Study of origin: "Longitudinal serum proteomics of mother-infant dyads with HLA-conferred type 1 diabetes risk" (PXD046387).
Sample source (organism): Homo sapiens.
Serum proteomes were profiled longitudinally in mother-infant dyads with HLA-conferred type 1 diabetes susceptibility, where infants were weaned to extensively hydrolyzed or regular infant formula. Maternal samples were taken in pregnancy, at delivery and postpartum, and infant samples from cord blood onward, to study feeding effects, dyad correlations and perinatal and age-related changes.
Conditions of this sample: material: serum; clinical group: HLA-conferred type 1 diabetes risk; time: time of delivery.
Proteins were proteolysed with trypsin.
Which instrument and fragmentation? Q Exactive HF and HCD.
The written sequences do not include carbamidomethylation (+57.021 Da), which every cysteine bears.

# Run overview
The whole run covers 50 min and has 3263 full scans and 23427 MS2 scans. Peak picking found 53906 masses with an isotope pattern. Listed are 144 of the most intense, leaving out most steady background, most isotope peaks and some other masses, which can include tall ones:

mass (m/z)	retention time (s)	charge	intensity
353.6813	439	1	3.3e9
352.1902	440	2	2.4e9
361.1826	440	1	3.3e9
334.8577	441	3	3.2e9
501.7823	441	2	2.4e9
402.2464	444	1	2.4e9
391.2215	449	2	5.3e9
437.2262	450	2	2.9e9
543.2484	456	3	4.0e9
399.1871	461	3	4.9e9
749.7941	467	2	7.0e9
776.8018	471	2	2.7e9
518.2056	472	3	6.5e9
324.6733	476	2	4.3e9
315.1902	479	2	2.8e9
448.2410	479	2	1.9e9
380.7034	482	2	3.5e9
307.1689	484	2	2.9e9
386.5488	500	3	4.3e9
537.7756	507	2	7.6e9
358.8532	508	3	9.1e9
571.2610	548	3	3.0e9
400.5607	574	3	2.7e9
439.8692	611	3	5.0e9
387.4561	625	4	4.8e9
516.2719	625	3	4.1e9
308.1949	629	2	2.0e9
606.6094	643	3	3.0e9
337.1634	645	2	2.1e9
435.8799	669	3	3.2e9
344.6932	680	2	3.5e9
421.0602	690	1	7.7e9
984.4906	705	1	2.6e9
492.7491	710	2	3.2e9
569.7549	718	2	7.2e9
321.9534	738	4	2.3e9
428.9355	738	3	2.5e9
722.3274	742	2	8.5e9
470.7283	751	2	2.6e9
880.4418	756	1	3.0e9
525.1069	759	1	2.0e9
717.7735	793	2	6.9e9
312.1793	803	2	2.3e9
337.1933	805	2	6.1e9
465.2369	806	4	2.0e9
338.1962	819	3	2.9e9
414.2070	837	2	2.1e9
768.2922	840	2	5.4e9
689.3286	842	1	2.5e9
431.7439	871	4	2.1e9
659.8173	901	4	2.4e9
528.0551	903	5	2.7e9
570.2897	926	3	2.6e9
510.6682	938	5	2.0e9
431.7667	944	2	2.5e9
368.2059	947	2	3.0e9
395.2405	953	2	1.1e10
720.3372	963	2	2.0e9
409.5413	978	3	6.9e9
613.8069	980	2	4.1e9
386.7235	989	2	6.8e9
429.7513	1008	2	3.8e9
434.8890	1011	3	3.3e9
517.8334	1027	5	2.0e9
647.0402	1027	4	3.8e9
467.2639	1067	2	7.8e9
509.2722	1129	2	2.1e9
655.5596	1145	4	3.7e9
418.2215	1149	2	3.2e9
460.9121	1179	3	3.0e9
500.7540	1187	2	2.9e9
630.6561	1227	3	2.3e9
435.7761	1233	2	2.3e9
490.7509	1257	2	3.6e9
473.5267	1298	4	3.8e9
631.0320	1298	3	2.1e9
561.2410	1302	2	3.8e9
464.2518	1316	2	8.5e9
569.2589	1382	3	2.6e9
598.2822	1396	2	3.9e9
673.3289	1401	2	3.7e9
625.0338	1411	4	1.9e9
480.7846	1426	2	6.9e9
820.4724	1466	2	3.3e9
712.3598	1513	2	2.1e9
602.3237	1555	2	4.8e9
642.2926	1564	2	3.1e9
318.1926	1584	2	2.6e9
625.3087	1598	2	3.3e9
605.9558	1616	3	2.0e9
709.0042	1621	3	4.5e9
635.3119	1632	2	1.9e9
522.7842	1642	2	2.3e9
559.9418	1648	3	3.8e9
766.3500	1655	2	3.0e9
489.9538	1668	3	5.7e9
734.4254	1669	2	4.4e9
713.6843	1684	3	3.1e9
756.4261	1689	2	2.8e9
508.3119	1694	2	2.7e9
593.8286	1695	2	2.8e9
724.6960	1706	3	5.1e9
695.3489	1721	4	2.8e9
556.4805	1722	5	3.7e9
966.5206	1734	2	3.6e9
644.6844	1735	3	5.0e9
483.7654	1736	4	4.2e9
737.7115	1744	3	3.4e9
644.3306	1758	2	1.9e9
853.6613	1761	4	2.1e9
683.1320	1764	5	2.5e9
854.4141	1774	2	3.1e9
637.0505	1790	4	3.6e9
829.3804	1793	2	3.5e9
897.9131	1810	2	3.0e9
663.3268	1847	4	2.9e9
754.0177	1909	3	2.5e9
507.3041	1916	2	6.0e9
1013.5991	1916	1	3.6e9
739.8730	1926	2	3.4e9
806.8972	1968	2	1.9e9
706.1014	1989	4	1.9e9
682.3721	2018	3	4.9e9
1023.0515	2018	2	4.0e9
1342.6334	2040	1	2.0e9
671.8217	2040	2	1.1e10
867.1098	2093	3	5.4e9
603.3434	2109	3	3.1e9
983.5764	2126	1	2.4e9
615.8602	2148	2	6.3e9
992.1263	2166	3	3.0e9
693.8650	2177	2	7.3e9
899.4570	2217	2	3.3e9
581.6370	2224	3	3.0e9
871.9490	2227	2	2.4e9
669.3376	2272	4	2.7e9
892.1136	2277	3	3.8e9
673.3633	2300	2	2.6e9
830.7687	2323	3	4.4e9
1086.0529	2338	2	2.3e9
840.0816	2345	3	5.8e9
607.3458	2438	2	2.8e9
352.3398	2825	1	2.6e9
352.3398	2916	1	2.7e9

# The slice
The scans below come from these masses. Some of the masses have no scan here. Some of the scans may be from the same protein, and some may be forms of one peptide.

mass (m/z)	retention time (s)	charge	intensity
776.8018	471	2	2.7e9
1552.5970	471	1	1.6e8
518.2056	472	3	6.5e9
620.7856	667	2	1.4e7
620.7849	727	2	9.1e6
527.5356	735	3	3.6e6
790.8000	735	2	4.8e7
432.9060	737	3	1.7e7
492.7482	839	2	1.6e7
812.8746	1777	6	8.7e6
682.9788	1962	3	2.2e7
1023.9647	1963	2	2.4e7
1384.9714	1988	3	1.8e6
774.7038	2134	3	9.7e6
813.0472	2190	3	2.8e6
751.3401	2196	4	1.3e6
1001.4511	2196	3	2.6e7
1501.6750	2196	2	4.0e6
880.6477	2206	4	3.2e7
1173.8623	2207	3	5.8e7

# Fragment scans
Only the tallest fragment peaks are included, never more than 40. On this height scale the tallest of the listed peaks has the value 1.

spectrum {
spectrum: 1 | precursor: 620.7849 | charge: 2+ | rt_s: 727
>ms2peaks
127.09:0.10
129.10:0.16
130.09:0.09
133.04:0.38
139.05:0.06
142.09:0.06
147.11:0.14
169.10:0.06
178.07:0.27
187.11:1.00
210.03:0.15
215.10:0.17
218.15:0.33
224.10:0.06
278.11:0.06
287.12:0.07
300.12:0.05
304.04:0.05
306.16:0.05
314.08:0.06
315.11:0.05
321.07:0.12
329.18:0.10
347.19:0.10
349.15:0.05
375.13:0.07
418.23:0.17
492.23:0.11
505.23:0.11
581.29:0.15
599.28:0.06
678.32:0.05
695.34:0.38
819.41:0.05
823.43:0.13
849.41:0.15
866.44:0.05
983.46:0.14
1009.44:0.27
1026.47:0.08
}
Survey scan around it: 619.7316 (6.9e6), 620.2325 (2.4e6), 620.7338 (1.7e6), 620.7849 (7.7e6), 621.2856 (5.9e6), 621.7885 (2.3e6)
Likeliest peptide: DVCK(carb)NYAEAK - 0.85
From: Albumin (ALB, P02768)
Assigned peaks:
a2	187.11
y6	695.34
immonium C(cam)	133.04
y2	218.15
y8-17	1009.44
y4	418.23
b2	215.10
y1-18	129.10
y7-17	849.41
y5	581.29
y1	147.11
y8-17^2	505.23
y3	347.19
y3-18	329.18
y1-17	130.09
y8	1026.47
b3	375.13
int. NY	278.11
y7	866.44
int. NYA	349.15

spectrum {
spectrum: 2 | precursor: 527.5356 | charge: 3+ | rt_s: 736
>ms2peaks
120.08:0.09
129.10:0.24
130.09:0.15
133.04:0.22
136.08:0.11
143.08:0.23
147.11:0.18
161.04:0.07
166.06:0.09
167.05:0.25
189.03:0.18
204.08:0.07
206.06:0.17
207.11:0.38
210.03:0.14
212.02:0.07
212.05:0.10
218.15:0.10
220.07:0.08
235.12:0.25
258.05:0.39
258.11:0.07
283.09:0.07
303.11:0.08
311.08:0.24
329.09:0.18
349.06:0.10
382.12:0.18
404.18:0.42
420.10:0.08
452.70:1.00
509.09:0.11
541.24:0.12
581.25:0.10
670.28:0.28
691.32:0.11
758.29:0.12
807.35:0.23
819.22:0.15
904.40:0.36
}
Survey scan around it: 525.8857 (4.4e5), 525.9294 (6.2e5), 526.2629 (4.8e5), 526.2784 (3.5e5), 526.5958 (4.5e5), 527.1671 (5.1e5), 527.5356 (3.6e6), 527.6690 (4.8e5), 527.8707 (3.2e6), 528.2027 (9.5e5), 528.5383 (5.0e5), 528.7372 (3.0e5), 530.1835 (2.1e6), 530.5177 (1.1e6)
Likeliest peptide: (fo)-CCAAADPHECYAK - 0.90
From: Albumin (ALB, P02768)
Assigned peaks:
y7^2	452.70
y6^2	404.18
y7	904.40
y5	670.28
int. PH	235.12
y1-18	129.10
y6	807.35
int. AA	143.08
immonium C(cam)	133.04
y1	147.11
b1	189.03
y1-17	130.09
int. PHECYA	758.29
y4	541.24
immonium Y	136.08
y2	218.15
y10^2	581.25
b2	349.06
int. CAA	303.11
b3	420.10
a1	161.04
int. AAD	258.11

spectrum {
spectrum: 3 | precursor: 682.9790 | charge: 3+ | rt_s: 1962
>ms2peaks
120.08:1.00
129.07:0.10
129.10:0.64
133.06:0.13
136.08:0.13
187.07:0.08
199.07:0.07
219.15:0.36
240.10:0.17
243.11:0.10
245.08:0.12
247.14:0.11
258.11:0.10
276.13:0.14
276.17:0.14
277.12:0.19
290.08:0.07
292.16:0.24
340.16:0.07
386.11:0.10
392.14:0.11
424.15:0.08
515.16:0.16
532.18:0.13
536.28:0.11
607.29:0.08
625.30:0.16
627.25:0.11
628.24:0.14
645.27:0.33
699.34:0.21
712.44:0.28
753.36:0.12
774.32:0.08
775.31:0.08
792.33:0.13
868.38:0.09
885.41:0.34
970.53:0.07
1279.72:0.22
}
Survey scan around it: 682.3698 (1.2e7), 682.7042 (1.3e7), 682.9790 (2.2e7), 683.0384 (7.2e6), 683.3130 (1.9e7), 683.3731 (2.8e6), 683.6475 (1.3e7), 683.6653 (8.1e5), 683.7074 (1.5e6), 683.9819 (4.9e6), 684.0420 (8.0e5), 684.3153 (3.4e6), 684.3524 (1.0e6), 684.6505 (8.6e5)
Likeliest peptide: QNCELFEQLGEYKFQN - 0.99
From: Albumin (ALB, P02768)
Assigned peaks:
immonium F	120.08
y7	885.41
b5	645.27
int. YK	292.16
y5	699.34
int. FE	277.12
int. EQ-18	240.10
b4-17	515.16
b5-17	628.24
int. KF	276.17
int. FQ	276.13
y1	133.06
b4	532.18
immonium Y	136.08
b6	792.33
b5-18	627.25
y4	536.28
b3-17	386.11
int. EQ	258.11
b2	243.11
y7-17	868.38
b6-17	775.31
int. GE	187.07
b6-18	774.32
int. CE	290.08

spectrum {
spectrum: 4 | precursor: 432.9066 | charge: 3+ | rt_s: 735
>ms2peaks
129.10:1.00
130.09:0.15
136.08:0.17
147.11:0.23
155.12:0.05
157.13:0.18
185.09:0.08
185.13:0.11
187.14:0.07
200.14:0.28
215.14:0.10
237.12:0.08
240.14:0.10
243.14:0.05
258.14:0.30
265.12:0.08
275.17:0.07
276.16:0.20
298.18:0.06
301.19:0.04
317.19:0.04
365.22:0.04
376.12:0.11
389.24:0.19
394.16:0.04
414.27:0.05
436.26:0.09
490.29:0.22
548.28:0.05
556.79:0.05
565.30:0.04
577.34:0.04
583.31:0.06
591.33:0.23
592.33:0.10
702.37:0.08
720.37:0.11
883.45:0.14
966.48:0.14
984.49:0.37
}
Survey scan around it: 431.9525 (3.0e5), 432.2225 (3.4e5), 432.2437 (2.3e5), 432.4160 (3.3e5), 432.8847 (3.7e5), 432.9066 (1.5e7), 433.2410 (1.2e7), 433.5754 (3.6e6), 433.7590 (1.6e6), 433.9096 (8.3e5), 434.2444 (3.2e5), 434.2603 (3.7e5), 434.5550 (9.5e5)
Likeliest peptide: LAKTYETTLEK - 0.99
From: Albumin (ALB, P02768)
Assigned peaks:
y1-18	129.10
y8	984.49
y2-18	258.14
int. AK	200.14
y5	591.33
y1	147.11
y4	490.29
y2	276.16
y3	389.24
a2	157.13
immonium Y	136.08
y1-17	130.09
y7	883.45
y8-18	966.48
y6	720.37
b2	185.13
int. TL	215.14
y6-18	702.37
int. TY	265.12
int. TY-28	237.12
int. TL-28	187.14
y10-18^2	583.31
y9-17^2	548.28
y9^2	556.79
b4	414.27
int. LE	243.14
b5	577.34
int. AKT	301.19
int. TYE	394.16

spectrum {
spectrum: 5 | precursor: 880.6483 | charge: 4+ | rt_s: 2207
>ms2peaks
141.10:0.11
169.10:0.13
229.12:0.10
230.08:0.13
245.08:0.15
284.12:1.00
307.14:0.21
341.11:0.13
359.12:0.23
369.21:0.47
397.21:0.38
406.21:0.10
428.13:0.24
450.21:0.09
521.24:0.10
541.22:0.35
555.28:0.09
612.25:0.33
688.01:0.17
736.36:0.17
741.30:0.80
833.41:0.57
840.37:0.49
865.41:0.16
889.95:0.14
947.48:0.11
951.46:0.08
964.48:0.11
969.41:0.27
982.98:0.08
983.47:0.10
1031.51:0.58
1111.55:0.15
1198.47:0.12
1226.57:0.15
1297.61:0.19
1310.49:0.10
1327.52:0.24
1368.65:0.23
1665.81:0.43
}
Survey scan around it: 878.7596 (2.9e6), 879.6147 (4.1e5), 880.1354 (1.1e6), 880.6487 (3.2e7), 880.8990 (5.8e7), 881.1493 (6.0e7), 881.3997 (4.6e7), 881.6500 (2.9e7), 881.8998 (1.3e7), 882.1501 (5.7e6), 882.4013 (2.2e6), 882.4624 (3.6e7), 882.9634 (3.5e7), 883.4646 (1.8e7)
Likeliest peptide: (carb)-SHCIAEVENDEMPADLPSLAADFVESKDVCK - 0.85
From: Albumin (ALB, P02768)
Assigned peaks:
int. PAD	284.12
b6	741.30
y19^2	1031.51
y15^2	833.41
b7	840.37
int. PSLA	369.21
y15	1665.81
int. PADL	397.21
b4	541.22
b5	612.25
b8	969.41
b11	1327.52
b3	428.13
int. END	359.12
y12	1368.65
y2	307.14
y11	1297.61
y19^3	688.01
y6	736.36
y7	865.41
y9	1111.55
int. DE	245.08
y10	1226.57
y16^2	889.95
int. END-18	341.11
int. ND	230.08
int. PA	169.10
b10	1198.47
int. PA-28	141.10
y8	964.48
y4	521.24
y3	406.21
int. EV	229.12
b11-17	1310.49
int. PSLAAD	555.28
y18^2	982.98

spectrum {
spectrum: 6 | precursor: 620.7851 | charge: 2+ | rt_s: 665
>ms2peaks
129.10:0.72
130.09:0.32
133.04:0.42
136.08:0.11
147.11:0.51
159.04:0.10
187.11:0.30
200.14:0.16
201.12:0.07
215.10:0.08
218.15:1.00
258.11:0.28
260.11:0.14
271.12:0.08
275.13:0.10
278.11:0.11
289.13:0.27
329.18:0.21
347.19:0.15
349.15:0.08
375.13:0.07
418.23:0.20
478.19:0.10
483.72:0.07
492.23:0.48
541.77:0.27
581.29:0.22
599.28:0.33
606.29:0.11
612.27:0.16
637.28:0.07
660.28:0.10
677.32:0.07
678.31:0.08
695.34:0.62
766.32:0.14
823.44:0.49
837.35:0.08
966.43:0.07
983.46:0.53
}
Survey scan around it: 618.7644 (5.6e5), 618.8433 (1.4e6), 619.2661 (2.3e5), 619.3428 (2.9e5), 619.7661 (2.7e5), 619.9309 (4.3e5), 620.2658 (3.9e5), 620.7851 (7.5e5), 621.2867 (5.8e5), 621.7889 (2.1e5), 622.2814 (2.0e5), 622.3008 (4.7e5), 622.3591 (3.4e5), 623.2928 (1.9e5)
The same precursor as scan 1. A modification may sit on another residue here, which would move the fragments between the two sites. The peaks in common include scan 1's y1, y2, y3, y4, y5 and y6.
Likeliest peptide: (carb)-DVCKNYAEAK - 0.90
From: Albumin (ALB, P02768)
Assigned peaks:
y2	218.15
y1-18	129.10
y6	695.34
y8	983.46
y1	147.11
y8^2	492.23
immonium C(cam)	133.04
y1-17	130.09
b2	258.11
int. CK	289.13
y9^2	541.77
y5	581.29
y3-18	329.18
y4	418.23
y2-18	200.14
prec-17^2	612.27
y3	347.19
int. VC	260.11
immonium Y	136.08
int. NY	278.11
b1	159.04
b5	660.28
int. NYAE	478.19
int. NYA	349.15
y6-17	678.31
y8-17	966.43
y8-17^2	483.72
y2-17	201.12
y6-18	677.32

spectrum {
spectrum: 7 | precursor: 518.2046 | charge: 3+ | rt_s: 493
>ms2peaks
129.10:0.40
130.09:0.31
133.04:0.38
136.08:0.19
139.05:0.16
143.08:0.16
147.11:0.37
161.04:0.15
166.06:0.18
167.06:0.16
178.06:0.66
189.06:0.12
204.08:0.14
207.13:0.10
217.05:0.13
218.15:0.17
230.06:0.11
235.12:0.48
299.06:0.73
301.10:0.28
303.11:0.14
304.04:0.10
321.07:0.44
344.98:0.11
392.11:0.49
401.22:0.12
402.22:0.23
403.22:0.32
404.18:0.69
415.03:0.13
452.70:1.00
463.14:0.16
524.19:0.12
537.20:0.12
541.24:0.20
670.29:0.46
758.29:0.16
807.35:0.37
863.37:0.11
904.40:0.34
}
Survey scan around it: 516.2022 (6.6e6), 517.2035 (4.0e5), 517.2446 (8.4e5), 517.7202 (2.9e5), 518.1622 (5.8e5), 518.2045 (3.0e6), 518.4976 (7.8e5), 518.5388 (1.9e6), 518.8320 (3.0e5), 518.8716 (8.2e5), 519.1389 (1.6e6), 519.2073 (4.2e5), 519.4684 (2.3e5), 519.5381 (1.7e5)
Compared with scan 2, this peptide measures about 27.99 Da lighter. Recurring here: scan 2's y1, y2, y4, y5, y6, y6^2, y7 and y7^2. Shifted by that mass: scan 2's b2 to 321.07, b3 to 392.11.
Likeliest peptide: CCAAADPHECYAK - 0.99
From: Albumin (ALB, P02768)
Assigned peaks:
y7^2	452.70
y6^2	404.18
b3	392.11
int. PH	235.12
y5	670.29
b2	321.07
y1-18	129.10
a1	133.04
y1	147.11
y6	807.35
y7	904.40
y1-17	130.09
y4	541.24
immonium Y	136.08
y2	218.15
int. AA	143.08
b4	463.14
int. PHECYA	758.29
int. CAA	303.11
int. PHEC	524.19
int. PH-28	207.13

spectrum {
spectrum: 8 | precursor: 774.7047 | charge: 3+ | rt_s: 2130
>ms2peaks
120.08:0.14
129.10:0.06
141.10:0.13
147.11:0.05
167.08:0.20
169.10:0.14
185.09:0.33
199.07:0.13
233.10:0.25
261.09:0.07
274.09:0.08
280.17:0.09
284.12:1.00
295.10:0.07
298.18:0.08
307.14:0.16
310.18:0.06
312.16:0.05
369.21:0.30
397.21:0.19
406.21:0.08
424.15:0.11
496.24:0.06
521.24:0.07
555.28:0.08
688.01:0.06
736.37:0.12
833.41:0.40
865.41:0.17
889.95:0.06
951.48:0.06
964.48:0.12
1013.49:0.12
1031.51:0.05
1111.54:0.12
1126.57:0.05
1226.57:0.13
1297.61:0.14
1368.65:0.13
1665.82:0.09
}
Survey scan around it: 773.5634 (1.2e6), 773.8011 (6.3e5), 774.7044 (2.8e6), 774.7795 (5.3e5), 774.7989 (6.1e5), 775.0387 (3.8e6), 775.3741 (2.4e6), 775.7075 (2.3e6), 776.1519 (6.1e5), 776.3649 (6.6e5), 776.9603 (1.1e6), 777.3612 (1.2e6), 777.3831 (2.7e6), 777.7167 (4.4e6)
Relative to scan 5, the neutral mass is about 1197.47 Da lighter. Shared peaks include scan 5's y10, y11, y12, y15, y15^2, y16^2, y19^2 and y19^3.
Likeliest peptide: EMPADLPSLAADFVESKDVCK - 0.99
From: Albumin (ALB, P02768)
Assigned peaks:
int. PAD	284.12
y15^2	833.41
int. PS	185.09
int. PSLA	369.21
a2	233.10
int. PS-18	167.08
int. PADL	397.21
y7	865.41
y2	307.14
int. PA	169.10
y11	1297.61
immonium F	120.08
y12	1368.65
int. PA-28	141.10
y10	1226.57
y8	964.48
y6	736.37
y9	1111.54
y15	1665.82
int. LPS-18	280.17
int. PSLAAD	555.28
y3	406.21
int. LPS	298.18
y4	521.24
b2	261.09
y19^3	688.01
y16^2	889.95
y1-18	129.10
y1	147.11
y19^2	1031.51

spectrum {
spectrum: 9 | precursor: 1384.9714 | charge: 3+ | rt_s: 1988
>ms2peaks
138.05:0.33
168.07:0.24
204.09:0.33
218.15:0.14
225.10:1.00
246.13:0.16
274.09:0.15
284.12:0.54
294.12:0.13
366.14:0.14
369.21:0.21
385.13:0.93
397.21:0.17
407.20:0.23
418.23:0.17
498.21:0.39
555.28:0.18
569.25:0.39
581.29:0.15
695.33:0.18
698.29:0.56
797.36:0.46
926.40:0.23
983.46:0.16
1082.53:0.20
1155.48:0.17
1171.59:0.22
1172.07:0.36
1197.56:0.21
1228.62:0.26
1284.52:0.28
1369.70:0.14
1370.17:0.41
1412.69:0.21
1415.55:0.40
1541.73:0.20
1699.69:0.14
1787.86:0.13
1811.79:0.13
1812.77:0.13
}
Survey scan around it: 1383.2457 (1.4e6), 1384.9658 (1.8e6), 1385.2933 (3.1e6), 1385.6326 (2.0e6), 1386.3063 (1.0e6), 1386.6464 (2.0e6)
Compared with scan 6, the neutral mass is about 2912.34 Da heavier. Shared peaks include scan 6's y2, y4, y5, y6 and y8.
Likeliest peptide: SHCIAEVENDEMPADLPSLAADFVESKDVCKNYAEAK - 0.99
From: Albumin (ALB, P02768)
Assigned peaks:
b2	225.10
b3	385.13
b6	698.29
int. PAD	284.12
b7	797.36
b12	1415.55
b5	569.25
b4	498.21
b11	1284.52
b8	926.40
y10	1197.56
int. PSLA	369.21
y12	1412.69
y9	1082.53
y13	1541.73
y6	695.33
int. PSLAAD	555.28
y4	418.23
b10	1155.48
int. PADL	397.21
y8	983.46
y5	581.29
y2	218.15
y15	1787.86

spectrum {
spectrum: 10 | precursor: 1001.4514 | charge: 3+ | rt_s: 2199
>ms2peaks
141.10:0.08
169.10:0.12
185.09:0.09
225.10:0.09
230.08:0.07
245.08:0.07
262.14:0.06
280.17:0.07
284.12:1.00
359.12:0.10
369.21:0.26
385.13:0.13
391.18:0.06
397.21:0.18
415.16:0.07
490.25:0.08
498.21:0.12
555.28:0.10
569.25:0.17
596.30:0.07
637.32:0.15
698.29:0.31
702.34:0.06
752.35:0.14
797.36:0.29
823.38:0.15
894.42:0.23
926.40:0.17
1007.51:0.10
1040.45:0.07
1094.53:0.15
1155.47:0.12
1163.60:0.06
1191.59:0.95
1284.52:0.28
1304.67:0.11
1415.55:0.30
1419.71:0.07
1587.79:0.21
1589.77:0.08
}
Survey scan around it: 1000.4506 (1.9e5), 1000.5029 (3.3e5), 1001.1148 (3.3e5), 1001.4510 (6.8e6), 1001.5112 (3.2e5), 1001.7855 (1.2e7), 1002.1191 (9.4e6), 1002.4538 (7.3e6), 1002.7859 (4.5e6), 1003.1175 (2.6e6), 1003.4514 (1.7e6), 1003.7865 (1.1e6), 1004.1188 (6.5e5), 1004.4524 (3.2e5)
Compared with scan 9, this peptide measures about 1150.56 Da lighter. Recurring here: scan 9's b4, b5, b6, b7, b8, b10, b11 and b12. Shifted by that mass: scan 9's y13 to 391.18 (y3 here).
Likeliest peptide: SHCIAEVENDEMPADLPSLAADFVES(fo)K - 0.90
From: Albumin (ALB, P02768)
Assigned peaks:
int. PAD	284.12
y11	1191.59
b6	698.29
b12	1415.55
b7	797.36
b11	1284.52
int. PSLA	369.21
y8	894.42
y15	1587.79
int. PADL	397.21
b5	569.25
b8	926.40
y5	637.32
y7	823.38
y10	1094.53
y6	752.35
b3	385.13
b4	498.21
b10	1155.47
int. PA	169.10
y12	1304.67
y9	1007.51
int. END	359.12
int. PSLAAD	555.28
int. PS	185.09
b2	225.10
y4	490.25
int. PA-28	141.10
y13	1419.71
b9	1040.45
int. MPAD	415.16
int. DE	245.08
int. ND	230.08
y11^2	596.30
y2	262.14
y3	391.18

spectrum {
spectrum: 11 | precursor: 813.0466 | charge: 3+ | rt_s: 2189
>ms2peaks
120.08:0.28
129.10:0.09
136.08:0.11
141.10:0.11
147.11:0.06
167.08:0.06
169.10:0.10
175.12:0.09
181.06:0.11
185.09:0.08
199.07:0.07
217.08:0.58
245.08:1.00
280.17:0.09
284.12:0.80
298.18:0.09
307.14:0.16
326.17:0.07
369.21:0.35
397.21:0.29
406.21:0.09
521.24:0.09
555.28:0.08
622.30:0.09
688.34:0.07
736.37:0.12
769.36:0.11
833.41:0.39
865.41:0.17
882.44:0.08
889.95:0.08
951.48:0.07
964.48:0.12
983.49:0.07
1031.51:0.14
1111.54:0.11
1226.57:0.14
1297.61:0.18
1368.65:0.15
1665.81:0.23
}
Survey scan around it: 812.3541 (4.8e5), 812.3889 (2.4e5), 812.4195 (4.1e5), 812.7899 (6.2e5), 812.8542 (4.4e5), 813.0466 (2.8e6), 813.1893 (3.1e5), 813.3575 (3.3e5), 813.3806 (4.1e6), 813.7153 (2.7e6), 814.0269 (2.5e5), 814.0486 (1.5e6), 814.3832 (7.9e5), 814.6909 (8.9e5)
Compared with scan 8, the neutral mass is about 115.03 Da heavier. The peaks in common include scan 8's y9, y10, y11, y12, y15, y15^2, y16^2 and y19^2.
Likeliest peptide: DEMPADLPSLAADFVESKDVCK - 0.99
From: Albumin (ALB, P02768)
Assigned peaks:
b2	245.08
int. PAD	284.12
a2	217.08
y15^2	833.41
int. PSLA	369.21
int. PADL	397.21
immonium F	120.08
y15	1665.81
y11	1297.61
y7	865.41
y2	307.14
y12	1368.65
y19^2	1031.51
y10	1226.57
y6	736.37
y8	964.48
int. PA-28	141.10
y9	1111.54
int. PA	169.10
y3	406.21
int. LPS	298.18
y1-18	129.10
y4	521.24
int. LPS-18	280.17
int. PS	185.09
int. PSLAAD	555.28
y16^2	889.95
int. DLP	326.17
int. PS-18	167.08
y1	147.11

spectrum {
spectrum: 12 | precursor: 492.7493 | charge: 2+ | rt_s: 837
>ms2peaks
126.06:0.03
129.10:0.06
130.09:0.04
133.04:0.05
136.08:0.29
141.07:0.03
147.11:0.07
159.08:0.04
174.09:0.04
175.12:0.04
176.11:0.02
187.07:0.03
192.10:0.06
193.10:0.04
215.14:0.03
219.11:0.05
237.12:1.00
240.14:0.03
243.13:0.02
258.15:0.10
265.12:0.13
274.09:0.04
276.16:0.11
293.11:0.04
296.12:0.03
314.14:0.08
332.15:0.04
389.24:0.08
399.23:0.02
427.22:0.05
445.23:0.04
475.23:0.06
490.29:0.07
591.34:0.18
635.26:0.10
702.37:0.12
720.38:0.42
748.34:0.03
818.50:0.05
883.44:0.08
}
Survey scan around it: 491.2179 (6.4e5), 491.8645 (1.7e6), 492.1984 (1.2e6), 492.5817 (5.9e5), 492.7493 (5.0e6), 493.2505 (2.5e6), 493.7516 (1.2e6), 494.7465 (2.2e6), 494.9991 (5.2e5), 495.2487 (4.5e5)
Against scan 4, the neutral mass is about 312.21 Da lighter. Recurring here: that scan's y1, y2, y3, y4, y5, y6 and y7. Moved by the same mass: that scan's b5 to 265.12 (b2 here).
Likeliest peptide: TYETTLEK - 0.99
From: Albumin (ALB, P02768)
Assigned peaks:
a2	237.12
y6	720.38
immonium Y	136.08
y5	591.34
b2	265.12
y6-18	702.37
y2	276.16
y2-18	258.15
int. ETT-18	314.14
y7	883.44
y3	389.24
y1	147.11
y4	490.29
y1-18	129.10
int. ETT	332.15
y1-17	130.09
int. YE	293.11
int. ETTL	445.23
int. TL	215.14
int. LE	243.13

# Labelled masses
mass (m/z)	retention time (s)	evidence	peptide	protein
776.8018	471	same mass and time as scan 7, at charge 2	CCAAADPHECYAK	ALB
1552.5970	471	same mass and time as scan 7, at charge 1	CCAAADPHECYAK	ALB
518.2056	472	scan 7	CCAAADPHECYAK	ALB
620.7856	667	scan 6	(carb)-DVCKNYAEAK	ALB
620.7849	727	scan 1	DVCK(carb)NYAEAK	ALB
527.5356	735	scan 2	(fo)-CCAAADPHECYAK	ALB
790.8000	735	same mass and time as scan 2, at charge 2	(fo)-CCAAADPHECYAK	ALB
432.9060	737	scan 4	LAKTYETTLEK	ALB
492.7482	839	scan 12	TYETTLEK	ALB
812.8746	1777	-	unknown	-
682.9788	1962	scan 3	QNCELFEQLGEYKFQN	ALB
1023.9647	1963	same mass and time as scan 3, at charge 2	QNCELFEQLGEYKFQN	ALB
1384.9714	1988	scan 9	SHCIAEVENDEMPADLPSLAADFVESKDVCKNYAEAK	ALB
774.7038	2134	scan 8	EMPADLPSLAADFVESKDVCK	ALB
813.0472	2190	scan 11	DEMPADLPSLAADFVESKDVCK	ALB
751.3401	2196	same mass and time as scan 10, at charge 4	SHCIAEVENDEMPADLPSLAADFVES(fo)K	ALB
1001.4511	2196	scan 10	SHCIAEVENDEMPADLPSLAADFVES(fo)K	ALB
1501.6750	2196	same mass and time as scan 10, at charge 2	SHCIAEVENDEMPADLPSLAADFVES(fo)K	ALB
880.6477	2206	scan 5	(carb)-SHCIAEVENDEMPADLPSLAADFVESKDVCK	ALB
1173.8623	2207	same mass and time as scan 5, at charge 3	(carb)-SHCIAEVENDEMPADLPSLAADFVESKDVCK	ALB

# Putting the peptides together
- Scans 1, 2, 3, 4, 5, 6, 7, 8, 9, 10, 11 and 12: 10 peptides of Albumin (ALB, P02768). These scans cover residues 311-347, 373-396 and 414-429 of its 609 residues.